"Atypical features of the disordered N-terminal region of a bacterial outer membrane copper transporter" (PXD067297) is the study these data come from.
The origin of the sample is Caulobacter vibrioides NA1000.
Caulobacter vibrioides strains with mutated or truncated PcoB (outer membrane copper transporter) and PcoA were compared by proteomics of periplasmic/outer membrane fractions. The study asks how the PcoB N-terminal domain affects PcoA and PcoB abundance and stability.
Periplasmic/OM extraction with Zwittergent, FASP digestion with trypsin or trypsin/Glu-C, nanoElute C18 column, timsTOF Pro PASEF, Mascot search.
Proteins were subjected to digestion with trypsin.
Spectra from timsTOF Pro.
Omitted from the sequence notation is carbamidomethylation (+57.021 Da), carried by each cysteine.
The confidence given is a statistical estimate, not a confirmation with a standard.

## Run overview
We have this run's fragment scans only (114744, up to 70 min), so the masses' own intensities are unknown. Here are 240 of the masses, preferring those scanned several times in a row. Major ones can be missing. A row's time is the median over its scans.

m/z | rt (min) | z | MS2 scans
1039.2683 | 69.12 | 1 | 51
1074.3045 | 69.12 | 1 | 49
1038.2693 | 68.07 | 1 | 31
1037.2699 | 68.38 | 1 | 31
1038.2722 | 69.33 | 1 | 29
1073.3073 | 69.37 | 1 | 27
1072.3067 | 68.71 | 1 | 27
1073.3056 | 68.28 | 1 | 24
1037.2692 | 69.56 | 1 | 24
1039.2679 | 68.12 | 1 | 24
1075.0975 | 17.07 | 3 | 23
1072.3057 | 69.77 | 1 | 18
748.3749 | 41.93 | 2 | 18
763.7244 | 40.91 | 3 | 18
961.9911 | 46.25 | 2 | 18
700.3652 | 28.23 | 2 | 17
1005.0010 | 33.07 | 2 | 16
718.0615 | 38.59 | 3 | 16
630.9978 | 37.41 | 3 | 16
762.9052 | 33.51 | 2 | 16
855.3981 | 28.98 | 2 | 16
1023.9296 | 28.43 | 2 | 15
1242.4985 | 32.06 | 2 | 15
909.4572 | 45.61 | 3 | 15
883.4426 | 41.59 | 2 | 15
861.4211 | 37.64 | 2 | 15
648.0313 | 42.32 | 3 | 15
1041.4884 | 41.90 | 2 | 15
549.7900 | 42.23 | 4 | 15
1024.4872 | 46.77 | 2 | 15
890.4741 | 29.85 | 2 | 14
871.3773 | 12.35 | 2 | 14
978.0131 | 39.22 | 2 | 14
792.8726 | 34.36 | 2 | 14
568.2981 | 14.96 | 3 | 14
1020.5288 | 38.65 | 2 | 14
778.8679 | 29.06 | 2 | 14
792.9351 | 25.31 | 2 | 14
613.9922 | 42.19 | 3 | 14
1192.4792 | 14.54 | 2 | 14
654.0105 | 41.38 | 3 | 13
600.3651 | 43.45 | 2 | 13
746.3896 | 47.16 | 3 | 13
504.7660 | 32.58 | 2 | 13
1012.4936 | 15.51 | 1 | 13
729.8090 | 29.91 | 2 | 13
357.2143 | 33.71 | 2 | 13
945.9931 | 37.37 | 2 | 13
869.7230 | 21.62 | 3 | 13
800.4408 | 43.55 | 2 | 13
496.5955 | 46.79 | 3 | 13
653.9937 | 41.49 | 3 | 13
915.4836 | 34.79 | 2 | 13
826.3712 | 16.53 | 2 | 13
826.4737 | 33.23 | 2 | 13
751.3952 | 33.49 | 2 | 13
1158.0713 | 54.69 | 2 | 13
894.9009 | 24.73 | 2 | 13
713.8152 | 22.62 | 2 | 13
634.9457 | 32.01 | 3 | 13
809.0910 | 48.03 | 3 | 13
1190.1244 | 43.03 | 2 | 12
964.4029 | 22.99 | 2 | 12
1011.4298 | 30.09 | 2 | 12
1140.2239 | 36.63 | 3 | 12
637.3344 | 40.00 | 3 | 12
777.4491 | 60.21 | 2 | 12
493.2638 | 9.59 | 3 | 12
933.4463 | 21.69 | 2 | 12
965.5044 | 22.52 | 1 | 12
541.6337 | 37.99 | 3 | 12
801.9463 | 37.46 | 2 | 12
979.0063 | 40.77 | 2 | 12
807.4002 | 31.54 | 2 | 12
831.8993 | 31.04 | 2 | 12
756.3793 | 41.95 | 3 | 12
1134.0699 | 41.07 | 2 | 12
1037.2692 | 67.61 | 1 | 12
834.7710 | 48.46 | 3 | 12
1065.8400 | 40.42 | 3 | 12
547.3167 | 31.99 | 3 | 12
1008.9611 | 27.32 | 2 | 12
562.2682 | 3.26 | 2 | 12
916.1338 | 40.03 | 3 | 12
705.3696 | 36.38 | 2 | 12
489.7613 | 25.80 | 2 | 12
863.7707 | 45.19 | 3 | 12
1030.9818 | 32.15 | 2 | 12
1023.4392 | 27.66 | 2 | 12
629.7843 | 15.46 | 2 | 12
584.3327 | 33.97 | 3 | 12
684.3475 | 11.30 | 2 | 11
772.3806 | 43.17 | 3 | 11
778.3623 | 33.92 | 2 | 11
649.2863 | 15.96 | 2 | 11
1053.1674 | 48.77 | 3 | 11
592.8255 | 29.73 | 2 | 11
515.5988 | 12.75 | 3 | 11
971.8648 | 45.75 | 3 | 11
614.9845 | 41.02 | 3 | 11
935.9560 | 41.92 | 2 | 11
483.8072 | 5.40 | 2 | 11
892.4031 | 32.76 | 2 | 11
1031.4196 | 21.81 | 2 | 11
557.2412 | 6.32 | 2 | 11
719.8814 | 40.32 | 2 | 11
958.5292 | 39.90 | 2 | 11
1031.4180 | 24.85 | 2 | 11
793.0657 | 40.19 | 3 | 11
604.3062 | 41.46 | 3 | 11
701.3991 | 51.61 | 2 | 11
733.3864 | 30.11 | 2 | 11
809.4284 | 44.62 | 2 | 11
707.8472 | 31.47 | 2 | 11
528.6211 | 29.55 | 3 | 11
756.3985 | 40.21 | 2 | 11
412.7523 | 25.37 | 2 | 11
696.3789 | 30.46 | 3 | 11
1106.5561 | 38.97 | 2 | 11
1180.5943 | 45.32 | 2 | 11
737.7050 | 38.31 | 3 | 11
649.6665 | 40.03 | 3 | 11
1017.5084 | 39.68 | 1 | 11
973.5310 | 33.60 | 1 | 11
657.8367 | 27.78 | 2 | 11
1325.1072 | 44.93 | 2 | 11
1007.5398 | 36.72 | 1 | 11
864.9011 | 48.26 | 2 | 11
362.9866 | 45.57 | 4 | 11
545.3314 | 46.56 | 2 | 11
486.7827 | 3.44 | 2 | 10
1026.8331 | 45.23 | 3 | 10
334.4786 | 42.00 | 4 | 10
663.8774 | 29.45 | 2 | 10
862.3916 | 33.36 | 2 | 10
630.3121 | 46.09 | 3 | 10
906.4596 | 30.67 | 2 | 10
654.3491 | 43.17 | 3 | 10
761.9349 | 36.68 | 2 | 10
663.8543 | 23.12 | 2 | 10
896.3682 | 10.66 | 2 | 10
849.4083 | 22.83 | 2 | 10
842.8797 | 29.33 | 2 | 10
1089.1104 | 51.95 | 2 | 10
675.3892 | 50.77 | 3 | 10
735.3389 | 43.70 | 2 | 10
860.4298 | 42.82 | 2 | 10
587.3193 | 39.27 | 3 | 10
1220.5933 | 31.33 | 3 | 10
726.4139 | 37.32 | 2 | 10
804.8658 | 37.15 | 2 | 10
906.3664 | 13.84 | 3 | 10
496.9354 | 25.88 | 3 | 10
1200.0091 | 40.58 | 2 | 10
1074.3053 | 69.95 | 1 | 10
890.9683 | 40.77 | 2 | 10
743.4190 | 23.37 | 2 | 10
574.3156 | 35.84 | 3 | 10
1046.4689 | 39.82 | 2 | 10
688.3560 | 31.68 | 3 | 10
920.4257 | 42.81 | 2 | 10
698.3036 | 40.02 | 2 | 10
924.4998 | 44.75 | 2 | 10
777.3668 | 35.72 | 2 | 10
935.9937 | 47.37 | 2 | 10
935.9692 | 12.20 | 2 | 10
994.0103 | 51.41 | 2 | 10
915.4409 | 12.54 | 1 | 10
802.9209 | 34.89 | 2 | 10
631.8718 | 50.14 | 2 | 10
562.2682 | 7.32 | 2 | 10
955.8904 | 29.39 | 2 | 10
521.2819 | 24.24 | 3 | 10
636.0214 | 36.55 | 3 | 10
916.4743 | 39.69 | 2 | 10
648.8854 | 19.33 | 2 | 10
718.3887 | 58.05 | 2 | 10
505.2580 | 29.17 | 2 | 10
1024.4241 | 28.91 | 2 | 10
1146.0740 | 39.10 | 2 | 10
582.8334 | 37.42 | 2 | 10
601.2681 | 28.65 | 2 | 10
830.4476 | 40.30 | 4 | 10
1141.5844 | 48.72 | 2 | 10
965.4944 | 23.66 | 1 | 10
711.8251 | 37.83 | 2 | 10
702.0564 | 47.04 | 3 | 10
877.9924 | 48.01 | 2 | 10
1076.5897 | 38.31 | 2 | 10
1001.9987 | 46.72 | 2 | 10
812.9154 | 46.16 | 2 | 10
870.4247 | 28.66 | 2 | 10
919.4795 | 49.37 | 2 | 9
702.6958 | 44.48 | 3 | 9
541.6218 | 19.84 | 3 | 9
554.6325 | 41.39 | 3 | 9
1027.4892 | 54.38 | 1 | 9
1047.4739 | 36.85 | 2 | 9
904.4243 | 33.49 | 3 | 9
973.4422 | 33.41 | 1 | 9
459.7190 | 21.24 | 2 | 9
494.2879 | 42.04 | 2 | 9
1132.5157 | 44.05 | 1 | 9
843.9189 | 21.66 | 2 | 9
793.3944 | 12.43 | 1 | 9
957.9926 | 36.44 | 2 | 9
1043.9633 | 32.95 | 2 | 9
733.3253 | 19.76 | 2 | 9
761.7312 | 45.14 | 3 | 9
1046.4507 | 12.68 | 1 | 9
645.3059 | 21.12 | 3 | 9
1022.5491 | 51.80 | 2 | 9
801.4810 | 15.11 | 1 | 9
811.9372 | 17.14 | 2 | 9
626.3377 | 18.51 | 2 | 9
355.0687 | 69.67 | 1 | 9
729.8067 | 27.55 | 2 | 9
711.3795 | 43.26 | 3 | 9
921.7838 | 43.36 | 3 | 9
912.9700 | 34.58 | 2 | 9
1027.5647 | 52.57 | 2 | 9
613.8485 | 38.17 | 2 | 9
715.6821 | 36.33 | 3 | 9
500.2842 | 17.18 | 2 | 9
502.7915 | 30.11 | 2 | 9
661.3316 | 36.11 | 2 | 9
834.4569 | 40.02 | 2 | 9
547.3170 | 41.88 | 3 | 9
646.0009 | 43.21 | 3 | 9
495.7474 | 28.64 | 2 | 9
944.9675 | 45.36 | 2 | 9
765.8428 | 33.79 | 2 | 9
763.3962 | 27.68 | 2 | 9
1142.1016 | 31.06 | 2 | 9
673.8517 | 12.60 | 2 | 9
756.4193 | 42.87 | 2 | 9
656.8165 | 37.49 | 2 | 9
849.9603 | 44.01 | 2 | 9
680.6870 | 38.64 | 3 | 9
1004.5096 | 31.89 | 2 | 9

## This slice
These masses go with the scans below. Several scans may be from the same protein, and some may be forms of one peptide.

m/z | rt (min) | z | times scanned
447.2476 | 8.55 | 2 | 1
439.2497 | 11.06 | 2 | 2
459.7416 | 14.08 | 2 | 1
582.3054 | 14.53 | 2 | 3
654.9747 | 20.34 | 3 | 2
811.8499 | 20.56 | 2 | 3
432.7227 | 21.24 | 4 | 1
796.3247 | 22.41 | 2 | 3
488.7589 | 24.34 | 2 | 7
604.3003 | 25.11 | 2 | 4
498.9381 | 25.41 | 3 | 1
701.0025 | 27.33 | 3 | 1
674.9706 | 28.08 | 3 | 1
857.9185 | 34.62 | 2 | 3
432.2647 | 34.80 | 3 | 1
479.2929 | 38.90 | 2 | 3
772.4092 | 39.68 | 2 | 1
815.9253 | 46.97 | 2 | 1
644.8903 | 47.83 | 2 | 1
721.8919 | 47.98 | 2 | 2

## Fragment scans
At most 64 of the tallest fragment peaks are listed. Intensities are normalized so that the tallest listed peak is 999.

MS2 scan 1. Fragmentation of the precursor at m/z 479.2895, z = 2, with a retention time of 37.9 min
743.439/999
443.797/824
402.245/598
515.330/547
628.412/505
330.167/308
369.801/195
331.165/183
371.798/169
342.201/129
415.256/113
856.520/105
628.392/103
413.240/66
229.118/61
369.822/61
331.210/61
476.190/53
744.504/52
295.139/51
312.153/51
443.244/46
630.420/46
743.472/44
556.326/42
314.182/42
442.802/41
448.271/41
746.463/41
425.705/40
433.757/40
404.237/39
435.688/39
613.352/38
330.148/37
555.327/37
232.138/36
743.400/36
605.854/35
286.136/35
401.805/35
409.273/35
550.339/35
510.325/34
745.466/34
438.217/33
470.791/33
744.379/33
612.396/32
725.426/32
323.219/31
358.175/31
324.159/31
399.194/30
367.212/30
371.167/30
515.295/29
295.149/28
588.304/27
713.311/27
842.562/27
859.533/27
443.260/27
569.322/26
Matches:
#1 TLDLIAVGR (0.99)
Protein: 5-dehydro-2-deoxygluconokinase IolC (iolC, A0A0H3C6B4)
Marked peaks: 229.12 (int. LD), 232.14 (y2), 312.15 (b3-H2O), 314.18 (y3-NH3), 330.17 (b3), 331.21 (y3), 342.20 (int. LDL), 402.25 (y4), 413.24 (int. DLIA), 415.26 (a4), 443.24 (b4), 515.33 (y5), 556.33 (b5), 628.41 (y6), 725.43 (y7-H2O), 743.44 (y7), 856.52 (y8)

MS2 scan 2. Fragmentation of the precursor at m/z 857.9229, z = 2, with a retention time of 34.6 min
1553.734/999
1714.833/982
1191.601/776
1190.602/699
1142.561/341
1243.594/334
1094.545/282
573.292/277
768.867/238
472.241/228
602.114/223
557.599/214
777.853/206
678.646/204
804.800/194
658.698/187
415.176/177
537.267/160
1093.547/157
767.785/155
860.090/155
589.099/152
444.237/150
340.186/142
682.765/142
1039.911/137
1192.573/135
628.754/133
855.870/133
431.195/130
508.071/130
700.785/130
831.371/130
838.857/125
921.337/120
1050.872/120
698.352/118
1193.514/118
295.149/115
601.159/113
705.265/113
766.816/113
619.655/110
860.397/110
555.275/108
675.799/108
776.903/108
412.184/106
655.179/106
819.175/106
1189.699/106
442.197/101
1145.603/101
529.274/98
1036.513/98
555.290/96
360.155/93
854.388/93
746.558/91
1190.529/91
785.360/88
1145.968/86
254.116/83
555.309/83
Matches:
#1 SEAALTPAFEEPEAPR (0.90)
Protein: DUF2336 domain-containing protein (CCNA_00997, A0A0H3C584)
Marked peaks: 472.24 (b5), 573.29 (b6), 698.35 (y6), 1142.56 (y10), 1243.59 (b12), 1714.83 (prec)

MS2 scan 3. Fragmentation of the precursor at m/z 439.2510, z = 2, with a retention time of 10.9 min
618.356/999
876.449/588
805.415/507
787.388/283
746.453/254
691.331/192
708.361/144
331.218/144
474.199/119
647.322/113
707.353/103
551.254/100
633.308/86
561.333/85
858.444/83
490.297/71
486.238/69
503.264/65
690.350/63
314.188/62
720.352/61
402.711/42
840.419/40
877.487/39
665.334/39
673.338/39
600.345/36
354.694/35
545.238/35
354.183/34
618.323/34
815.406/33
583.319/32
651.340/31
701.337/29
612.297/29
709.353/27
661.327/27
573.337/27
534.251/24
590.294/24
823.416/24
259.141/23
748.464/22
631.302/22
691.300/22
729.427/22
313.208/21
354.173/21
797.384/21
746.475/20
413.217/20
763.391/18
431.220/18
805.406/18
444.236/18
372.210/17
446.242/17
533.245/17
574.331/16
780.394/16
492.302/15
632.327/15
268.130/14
Matches:
#1 MKGATLTR (0.99)
Protein: Integration host factor subunit alpha (ihfA, B8H546)
Marked peaks: 259.14 (y2-NH3), 490.30 (y4), 561.33 (y5), 600.35 (y6-H2O), 618.36 (y6), 729.43 (y7-NH3), 746.45 (y7), 877.49 (prec)
Probably co-isolated: APGFGDRR/2 at m/z 438.23, with 331.22 (y2), 503.26 (y4), 545.24 (b6), 701.34 (b7), 707.35 (y6)

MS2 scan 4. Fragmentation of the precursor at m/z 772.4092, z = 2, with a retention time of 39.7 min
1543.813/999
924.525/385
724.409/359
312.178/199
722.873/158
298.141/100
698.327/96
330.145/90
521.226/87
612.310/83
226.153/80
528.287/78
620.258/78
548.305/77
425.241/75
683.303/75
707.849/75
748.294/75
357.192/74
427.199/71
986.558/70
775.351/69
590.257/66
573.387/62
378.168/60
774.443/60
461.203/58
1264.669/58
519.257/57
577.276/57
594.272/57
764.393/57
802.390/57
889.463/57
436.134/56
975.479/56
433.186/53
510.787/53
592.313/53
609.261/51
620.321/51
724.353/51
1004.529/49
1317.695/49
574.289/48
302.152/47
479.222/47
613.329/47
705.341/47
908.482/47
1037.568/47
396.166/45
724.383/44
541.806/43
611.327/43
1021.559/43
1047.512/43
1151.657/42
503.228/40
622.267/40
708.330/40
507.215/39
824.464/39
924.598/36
Matches:
#1 VYDELTVLAIDHR (0.99)
Protein: 5-dehydro-2-deoxygluconokinase IolC (iolC, A0A0H3C6B4)
Marked peaks: 312.18 (y2), 378.17 (b3), 427.20 (y3), 507.22 (b4), 521.23 (int. YDEL), 611.33 (y5), 722.87 (y12++), 724.41 (y6), 802.39 (b7-H2O), 924.53 (y8), 1004.53 (b9), 1543.81 (prec)

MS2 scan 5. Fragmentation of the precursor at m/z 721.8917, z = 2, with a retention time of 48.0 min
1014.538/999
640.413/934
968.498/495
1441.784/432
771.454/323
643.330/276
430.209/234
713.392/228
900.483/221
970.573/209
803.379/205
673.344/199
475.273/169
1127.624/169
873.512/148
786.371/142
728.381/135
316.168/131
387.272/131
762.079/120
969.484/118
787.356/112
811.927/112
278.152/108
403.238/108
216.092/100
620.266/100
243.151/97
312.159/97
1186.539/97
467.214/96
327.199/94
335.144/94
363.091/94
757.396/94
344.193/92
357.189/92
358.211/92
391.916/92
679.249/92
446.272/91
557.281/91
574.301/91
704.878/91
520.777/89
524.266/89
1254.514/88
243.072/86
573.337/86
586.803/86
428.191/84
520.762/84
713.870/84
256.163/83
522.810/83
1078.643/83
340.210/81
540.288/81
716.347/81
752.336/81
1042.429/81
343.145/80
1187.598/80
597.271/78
Matches:
#1 LAMLNEMPGVLVR (0.99)
Protein: DUF2336 domain-containing protein (CCNA_00997, A0A0H3C584)
Marked peaks: 316.17 (b3), 387.27 (y3), 430.21 (int. AMLN), 640.41 (y6), 771.45 (y7), 803.38 (b7), 1014.54 (y9), 1127.62 (y10)

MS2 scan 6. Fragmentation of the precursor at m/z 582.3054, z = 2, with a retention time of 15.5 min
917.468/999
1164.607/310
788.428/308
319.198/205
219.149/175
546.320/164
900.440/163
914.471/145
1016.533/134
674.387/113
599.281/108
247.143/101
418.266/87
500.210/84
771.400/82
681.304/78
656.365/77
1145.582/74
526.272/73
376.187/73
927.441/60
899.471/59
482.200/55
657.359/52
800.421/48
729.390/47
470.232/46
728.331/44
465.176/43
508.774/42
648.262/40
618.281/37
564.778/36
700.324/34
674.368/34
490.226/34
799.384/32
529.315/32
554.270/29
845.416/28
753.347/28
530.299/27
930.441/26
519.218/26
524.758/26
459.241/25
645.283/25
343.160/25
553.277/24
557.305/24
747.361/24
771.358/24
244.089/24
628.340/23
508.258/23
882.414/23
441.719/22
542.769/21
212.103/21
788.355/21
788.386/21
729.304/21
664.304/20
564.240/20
Matches:
#1 FVENQQVTAK (0.99)
Protein: 5-dehydro-2-deoxygluconokinase IolC (iolC, A0A0H3C6B4)
Marked peaks: 219.15 (a2), 247.14 (b2), 319.20 (y3), 343.16 (int. VEN), 376.19 (b3), 418.27 (y4), 459.24 (y8++), 490.23 (b4), 500.21 (int. ENQQ), 508.77 (y9++), 546.32 (y5), 618.28 (b5), 656.37 (y6-H2O), 657.36 (y6-NH3), 674.39 (y6), 728.33 (b6-H2O), 771.40 (y7-NH3), 788.43 (y7), 845.42 (b7), 899.47 (y8-H2O), 900.44 (y8-NH3), 917.47 (y8), 1016.53 (y9)

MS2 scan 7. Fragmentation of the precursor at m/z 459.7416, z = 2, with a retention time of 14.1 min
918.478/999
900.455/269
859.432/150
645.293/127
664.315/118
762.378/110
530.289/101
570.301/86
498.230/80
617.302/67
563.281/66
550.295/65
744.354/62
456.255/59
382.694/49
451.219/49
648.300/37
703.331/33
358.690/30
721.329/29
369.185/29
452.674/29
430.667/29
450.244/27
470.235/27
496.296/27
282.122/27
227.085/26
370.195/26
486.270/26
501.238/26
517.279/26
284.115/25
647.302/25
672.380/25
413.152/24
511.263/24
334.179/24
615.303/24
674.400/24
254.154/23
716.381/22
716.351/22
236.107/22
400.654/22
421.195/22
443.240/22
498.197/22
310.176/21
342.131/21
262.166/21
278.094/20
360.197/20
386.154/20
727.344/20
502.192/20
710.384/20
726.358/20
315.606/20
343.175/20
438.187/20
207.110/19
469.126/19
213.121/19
Matches:
#1 RPDEFVR (0.98)
Protein: UDP-3-O-acyl-N-acetylglucosamine deacetylase (lpxC, A0A0H3C9F2)
Marked peaks: 254.15 (b2), 369.19 (b3), 451.22 (prec-NH3++), 470.24 (a4), 498.23 (b4), 550.30 (y4), 617.30 (a5), 645.29 (b5), 647.30 (y5-H2O), 648.30 (y5-NH3), 726.36 (b6-H2O), 727.34 (b6-NH3), 744.35 (b6), 762.38 (y6), 918.48 (prec)

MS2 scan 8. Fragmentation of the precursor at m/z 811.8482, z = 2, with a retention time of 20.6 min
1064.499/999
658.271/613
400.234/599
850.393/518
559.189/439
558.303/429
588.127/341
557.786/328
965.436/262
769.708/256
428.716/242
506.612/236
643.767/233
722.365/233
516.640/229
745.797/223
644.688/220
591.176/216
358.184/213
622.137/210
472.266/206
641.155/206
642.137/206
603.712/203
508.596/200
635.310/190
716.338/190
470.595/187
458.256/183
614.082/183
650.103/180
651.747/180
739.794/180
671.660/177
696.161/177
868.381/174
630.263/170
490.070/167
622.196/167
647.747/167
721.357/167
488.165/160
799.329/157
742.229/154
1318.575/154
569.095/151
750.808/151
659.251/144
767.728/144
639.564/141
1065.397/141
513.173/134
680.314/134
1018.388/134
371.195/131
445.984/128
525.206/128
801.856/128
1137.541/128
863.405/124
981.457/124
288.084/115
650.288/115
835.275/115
Matches:
#1 DGDEAAVDEYSAPQR (0.99)
Protein: DUF2336 domain-containing protein (CCNA_00997, A0A0H3C584)
Marked peaks: 288.08 (b3), 371.20 (int. EAAV), 400.23 (y3), 488.17 (b5), 558.30 (y5), 559.19 (b6), 658.27 (b7), 721.36 (y6), 850.39 (y7), 965.44 (y8), 1064.50 (y9), 1065.40 (b10), 1318.58 (y12-NH3)

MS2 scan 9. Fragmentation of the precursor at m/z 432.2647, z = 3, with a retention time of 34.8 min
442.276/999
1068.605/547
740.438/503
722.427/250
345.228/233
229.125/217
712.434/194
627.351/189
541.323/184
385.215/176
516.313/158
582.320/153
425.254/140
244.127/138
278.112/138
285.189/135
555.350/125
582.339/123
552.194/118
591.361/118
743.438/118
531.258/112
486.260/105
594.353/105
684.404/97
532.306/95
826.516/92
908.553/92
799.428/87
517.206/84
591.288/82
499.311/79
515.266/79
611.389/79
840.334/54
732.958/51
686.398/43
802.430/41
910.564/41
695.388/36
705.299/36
Matches:
#1 LLLRDELPVAR (0.99)
Protein: DUF2336 domain-containing protein (CCNA_00997, A0A0H3C584)
Marked peaks: 229.13 (y2-NH3), 345.23 (y3), 425.25 (y4-NH3), 442.28 (y4), 516.31 (b9-H2O++), 582.34 (y10-H2O++), 591.36 (y10++), 594.35 (b5-NH3), 611.39 (b5), 684.40 (y6), 712.43 (a6), 722.43 (b6-H2O), 740.44 (b6), 799.43 (y7), 1068.61 (y9)

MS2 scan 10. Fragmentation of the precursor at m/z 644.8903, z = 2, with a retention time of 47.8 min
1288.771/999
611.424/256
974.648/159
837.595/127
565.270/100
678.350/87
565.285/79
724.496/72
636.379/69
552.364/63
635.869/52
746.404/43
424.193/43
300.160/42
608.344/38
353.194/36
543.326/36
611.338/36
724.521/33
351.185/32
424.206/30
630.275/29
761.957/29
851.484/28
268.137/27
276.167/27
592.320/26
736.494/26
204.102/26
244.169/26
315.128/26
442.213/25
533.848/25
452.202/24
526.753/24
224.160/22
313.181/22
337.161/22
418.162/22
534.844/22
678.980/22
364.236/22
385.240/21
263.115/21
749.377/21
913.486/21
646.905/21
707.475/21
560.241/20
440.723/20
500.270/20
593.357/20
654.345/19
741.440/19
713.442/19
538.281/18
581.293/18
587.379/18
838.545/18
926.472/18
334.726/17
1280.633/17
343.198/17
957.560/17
Matches:
#1 DAQHLIPLLLR (0.99)
Protein: DUF2336 domain-containing protein (CCNA_00997, A0A0H3C584)
Marked peaks: 315.13 (b3), 337.16 (int. AQH), 364.24 (int. HLI), 565.27 (b5), 587.38 (y10++), 611.42 (y5), 636.38 (prec-NH3++), 678.35 (b6), 707.48 (y6-NH3), 724.50 (y6), 837.60 (y7), 974.65 (y8), 1288.77 (prec)

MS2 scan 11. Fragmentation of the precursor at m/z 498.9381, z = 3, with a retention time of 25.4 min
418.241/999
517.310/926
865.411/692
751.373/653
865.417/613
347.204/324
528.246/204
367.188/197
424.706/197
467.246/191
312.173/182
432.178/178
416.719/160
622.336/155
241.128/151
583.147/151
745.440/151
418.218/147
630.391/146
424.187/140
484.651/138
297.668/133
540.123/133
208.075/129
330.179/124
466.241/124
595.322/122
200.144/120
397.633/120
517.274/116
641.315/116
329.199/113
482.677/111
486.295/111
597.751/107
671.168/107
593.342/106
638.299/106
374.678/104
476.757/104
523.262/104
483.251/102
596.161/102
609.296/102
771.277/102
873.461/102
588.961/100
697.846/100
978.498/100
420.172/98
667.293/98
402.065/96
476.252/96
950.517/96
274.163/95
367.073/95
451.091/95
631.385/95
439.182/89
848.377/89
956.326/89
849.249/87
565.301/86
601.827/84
Matches:
#1 LSHQGVENIVAATR (0.99)
Protein: DUF2336 domain-containing protein (CCNA_00997, A0A0H3C584)
Marked peaks: 330.18 (y3-NH3), 347.20 (y3), 367.19 (b7-H2O++), 418.24 (y4), 466.24 (b4), 517.31 (y5), 523.26 (b5), 622.34 (b6), 630.39 (y6), 751.37 (b7), 865.42 (b8), 978.50 (b9)

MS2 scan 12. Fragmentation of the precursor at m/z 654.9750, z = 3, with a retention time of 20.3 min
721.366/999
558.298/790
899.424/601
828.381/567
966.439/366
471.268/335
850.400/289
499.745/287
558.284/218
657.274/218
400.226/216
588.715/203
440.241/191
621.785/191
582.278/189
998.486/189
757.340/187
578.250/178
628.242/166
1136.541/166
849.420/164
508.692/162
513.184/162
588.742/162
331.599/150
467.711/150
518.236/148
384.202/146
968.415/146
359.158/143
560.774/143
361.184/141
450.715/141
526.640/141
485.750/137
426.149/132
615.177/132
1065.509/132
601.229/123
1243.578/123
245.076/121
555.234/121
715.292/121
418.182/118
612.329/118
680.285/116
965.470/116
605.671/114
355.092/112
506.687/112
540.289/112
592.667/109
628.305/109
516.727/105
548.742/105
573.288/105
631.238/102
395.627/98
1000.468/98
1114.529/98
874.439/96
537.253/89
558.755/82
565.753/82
Relative to scan 8, this peptide measures about 340.22 Da heavier. The peaks in common include scan 8's y3, y5, y6 and y7. Moved by the same mass: scan 8's b3 to 628.31 (b6 here), b5 to 828.38 (b8 here), b6 to 899.42 (b9 here), b7 to 998.49 (b10 here).
Matches:
#1 AIRDGDEAAVDEYSAPQR (0.99)
Protein: DUF2336 domain-containing protein (CCNA_00997, A0A0H3C584)
Marked peaks: 245.08 (int. DE), 361.18 (y6++), 400.23 (y3), 471.27 (y4), 499.75 (b10++), 540.29 (y5-H2O), 548.74 (b11-NH3++), 558.30 (y5), 621.79 (b12++), 628.31 (b6), 721.37 (y6), 757.34 (b7), 828.38 (b8), 850.40 (y7), 899.42 (b9), 998.49 (b10)

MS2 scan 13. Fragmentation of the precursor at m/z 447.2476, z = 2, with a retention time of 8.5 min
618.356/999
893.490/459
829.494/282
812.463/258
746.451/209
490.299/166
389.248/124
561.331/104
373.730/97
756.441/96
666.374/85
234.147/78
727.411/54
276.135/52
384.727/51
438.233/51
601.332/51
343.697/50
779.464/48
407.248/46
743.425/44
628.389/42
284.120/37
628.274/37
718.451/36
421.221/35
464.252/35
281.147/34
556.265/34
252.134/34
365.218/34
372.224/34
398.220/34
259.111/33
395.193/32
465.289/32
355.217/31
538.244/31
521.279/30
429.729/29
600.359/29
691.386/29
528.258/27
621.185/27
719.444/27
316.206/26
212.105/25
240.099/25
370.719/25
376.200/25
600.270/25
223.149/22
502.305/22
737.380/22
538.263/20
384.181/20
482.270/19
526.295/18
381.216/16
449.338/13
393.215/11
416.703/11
Against scan 3, this peptide measures about 15.99 Da heavier. Recurring here: scan 3's y4, y5, y6 and y7.
Matches:
#1 M[Oxidation]KGATLTR (0.99)
Protein: Integration host factor subunit alpha (ihfA, B8H546)
Marked peaks: 259.11 (b2-NH3), 276.14 (b2), 365.22 (y7-NH3++), 372.22 (y3-NH3), 373.73 (y7++), 389.25 (y3), 438.23 (prec-H2O++), 490.30 (y4), 561.33 (y5), 601.33 (y6-NH3), 618.36 (y6), 746.45 (y7), 893.49 (prec)

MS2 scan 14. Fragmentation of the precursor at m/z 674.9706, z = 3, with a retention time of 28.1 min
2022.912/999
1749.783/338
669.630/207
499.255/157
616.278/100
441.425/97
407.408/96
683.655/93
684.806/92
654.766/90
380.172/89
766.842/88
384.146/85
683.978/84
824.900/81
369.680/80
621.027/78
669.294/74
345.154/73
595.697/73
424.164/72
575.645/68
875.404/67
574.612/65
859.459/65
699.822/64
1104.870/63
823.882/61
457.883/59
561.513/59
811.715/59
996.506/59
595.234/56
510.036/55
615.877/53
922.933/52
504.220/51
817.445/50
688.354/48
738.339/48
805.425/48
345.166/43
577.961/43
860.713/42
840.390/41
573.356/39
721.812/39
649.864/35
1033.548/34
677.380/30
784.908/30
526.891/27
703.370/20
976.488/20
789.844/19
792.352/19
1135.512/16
Matches:
#1 CLAFYHPDDESDLRER (0.90)
Protein: 5-dehydro-2-deoxygluconokinase IolC (iolC, A0A0H3C6B4)
Marked peaks: 345.15 (b3), 573.36 (y4), 616.28 (y10++), 669.29 (prec-NH3+++), 684.81 (y11++), 792.35 (b6), 875.40 (y14++), 922.93 (y15-H2O++), 1749.78 (y14)

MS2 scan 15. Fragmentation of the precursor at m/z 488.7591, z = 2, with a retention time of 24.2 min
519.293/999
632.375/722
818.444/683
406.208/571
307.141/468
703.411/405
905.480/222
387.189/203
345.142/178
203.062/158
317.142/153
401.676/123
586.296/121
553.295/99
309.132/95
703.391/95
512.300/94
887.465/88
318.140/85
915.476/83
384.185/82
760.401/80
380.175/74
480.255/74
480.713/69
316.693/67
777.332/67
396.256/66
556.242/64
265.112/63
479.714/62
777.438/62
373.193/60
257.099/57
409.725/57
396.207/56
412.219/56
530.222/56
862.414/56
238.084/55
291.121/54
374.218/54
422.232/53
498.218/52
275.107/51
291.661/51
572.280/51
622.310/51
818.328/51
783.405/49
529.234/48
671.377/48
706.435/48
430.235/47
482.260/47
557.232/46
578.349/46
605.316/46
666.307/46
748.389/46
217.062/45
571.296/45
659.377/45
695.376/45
Matches:
#1 ASDALLVCK (0.99)
Protein: 5-dehydro-2-deoxygluconokinase IolC (iolC, A0A0H3C6B4)
Marked peaks: 307.14 (y2), 316.69 (y5++), 317.14 (a4), 345.14 (b4), 387.19 (int. SDAL), 406.21 (y3), 409.73 (y7++), 480.26 (prec-NH3++), 519.29 (y4), 553.30 (b6-H2O), 632.38 (y5), 703.41 (y6), 818.44 (y7), 887.47 (y8-H2O), 905.48 (y8)

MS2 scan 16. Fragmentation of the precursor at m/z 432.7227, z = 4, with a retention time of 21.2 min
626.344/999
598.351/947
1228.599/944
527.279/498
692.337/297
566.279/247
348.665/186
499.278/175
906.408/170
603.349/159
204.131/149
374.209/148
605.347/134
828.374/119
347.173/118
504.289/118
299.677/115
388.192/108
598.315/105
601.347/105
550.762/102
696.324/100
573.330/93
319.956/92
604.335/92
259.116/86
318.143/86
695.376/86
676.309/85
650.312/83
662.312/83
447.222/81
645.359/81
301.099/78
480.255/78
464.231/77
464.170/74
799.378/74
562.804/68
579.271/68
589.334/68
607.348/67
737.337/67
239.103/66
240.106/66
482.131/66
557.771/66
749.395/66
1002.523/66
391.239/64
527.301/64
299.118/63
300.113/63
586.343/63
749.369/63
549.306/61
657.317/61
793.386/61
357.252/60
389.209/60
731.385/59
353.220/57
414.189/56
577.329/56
Matches: none found

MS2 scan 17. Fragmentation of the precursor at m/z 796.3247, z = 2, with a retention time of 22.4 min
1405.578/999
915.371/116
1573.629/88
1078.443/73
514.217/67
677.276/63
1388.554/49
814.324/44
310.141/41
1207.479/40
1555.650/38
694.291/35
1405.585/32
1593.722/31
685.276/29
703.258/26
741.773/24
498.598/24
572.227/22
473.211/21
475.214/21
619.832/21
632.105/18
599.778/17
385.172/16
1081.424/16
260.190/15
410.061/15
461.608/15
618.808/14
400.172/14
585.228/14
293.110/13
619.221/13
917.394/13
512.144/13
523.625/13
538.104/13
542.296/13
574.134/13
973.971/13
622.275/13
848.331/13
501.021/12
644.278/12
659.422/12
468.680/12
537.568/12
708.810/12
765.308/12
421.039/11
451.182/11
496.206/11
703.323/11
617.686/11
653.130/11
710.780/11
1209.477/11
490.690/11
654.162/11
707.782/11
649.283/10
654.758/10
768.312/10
Matches: no confident match

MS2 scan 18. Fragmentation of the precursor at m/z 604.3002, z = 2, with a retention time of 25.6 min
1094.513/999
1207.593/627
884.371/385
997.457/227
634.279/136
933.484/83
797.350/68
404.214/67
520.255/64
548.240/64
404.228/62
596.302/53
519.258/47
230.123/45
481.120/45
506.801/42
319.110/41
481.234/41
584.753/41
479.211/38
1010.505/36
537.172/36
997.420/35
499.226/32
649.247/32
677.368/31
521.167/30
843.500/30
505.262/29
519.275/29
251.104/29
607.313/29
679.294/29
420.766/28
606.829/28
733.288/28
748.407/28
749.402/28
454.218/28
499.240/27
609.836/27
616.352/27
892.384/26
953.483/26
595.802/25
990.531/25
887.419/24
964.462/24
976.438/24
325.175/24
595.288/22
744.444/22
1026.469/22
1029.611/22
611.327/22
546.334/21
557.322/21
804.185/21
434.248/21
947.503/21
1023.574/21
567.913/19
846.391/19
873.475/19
Matches:
#1 IPISYDDATGR (0.99)
Protein: Alpha-glucosidase (CCNA_00831, A0A0H3C6E5)
Marked peaks: 251.10 (int. SY), 404.23 (y4), 479.21 (int. ISYD), 499.23 (y9++), 519.26 (y5), 595.29 (prec-H2O++), 634.28 (y6), 797.35 (y7), 884.37 (y8), 997.46 (y9), 1094.51 (y10), 1207.59 (prec)

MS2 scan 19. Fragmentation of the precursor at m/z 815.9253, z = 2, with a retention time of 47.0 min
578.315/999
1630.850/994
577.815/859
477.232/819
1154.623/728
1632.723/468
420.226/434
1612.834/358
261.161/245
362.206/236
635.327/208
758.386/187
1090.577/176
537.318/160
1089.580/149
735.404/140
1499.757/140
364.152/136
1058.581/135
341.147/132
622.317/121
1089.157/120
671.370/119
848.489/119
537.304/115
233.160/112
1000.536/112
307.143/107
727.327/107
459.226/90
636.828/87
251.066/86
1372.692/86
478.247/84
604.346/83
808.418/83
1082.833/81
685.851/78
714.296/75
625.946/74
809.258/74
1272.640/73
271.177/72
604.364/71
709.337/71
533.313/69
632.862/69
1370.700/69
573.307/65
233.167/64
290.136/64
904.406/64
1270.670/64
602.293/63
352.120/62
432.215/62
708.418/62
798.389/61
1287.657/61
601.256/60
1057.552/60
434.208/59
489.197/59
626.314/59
Matches:
#1 IFTDPGGEPLAILCK (0.99)
Protein: DUF2336 domain-containing protein (CCNA_00997, A0A0H3C584)
Marked peaks: 233.17 (a2), 261.16 (b2), 307.14 (y2), 341.15 (int. PGGE), 362.21 (b3), 364.15 (int. FTD), 420.23 (y3), 459.23 (b4-H2O), 477.23 (b4), 533.31 (y4), 577.82 (y11++), 578.32 (y11++ 13C), 604.35 (y5), 626.31 (y12-H2O++), 635.33 (y12++), 685.85 (y13++), 1000.54 (y9), 1154.62 (y11), 1370.70 (y13), 1499.76 (y14-H2O), 1630.85 (prec)

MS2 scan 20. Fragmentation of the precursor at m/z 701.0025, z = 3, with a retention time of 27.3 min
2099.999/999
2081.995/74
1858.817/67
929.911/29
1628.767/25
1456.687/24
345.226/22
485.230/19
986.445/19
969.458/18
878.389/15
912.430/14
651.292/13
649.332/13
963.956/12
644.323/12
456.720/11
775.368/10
Matches: no reliable match
Seems to contain ions of: KIDDATGVETTGHEWDGIR/3 at m/z 700.67, with 345.23 (y3), 644.32 (b6), 775.37 (y6), 912.43 (y7), 969.46 (y8), 1456.69 (y13), 1628.77 (y15), 1858.82 (y17)

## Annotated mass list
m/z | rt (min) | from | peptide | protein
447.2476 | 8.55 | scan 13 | M[Oxidation]KGATLTR | ihfA
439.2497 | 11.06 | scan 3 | MKGATLTR | ihfA
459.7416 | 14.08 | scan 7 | RPDEFVR | lpxC
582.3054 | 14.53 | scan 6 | FVENQQVTAK | iolC
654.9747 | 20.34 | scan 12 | AIRDGDEAAVDEYSAPQR | DUF2336 domain-containing protein (A0A0H3C584)
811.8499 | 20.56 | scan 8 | DGDEAAVDEYSAPQR | DUF2336 domain-containing protein (A0A0H3C584)
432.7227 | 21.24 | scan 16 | unknown | -
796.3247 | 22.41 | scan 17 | unknown | -
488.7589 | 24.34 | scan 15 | ASDALLVCK | iolC
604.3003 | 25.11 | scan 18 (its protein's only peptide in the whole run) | IPISYDDATGR | Alpha-glucosidase (A0A0H3C6E5) (rests on one peptide)
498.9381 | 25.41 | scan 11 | LSHQGVENIVAATR | DUF2336 domain-containing protein (A0A0H3C584)
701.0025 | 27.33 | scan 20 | unknown | -
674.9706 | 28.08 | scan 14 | CLAFYHPDDESDLRER | iolC
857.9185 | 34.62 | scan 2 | SEAALTPAFEEPEAPR | DUF2336 domain-containing protein (A0A0H3C584)
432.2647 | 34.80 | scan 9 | LLLRDELPVAR | DUF2336 domain-containing protein (A0A0H3C584)
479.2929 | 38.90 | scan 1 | TLDLIAVGR | iolC
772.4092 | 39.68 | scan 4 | VYDELTVLAIDHR | iolC
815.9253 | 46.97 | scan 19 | IFTDPGGEPLAILCK | DUF2336 domain-containing protein (A0A0H3C584)
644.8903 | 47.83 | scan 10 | DAQHLIPLLLR | DUF2336 domain-containing protein (A0A0H3C584)
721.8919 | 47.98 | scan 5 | LAMLNEMPGVLVR | DUF2336 domain-containing protein (A0A0H3C584)

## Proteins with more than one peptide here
- Scans 1, 4, 6, 14 and 15: 5 peptides of 5-dehydro-2-deoxygluconokinase IolC (iolC, A0A0H3C6B4). These scans cover residues 7-15, 190-199, 236-244, 359-371 and 468-483 of its 642 residues.
- Scans 2, 5, 8, 9, 10, 11, 12 and 19: 8 peptides of DUF2336 domain-containing protein (CCNA_00997, A0A0H3C584). These scans cover residues 2-17, 72-95, 158-182, 296-310 and 378-395 of its 407 residues.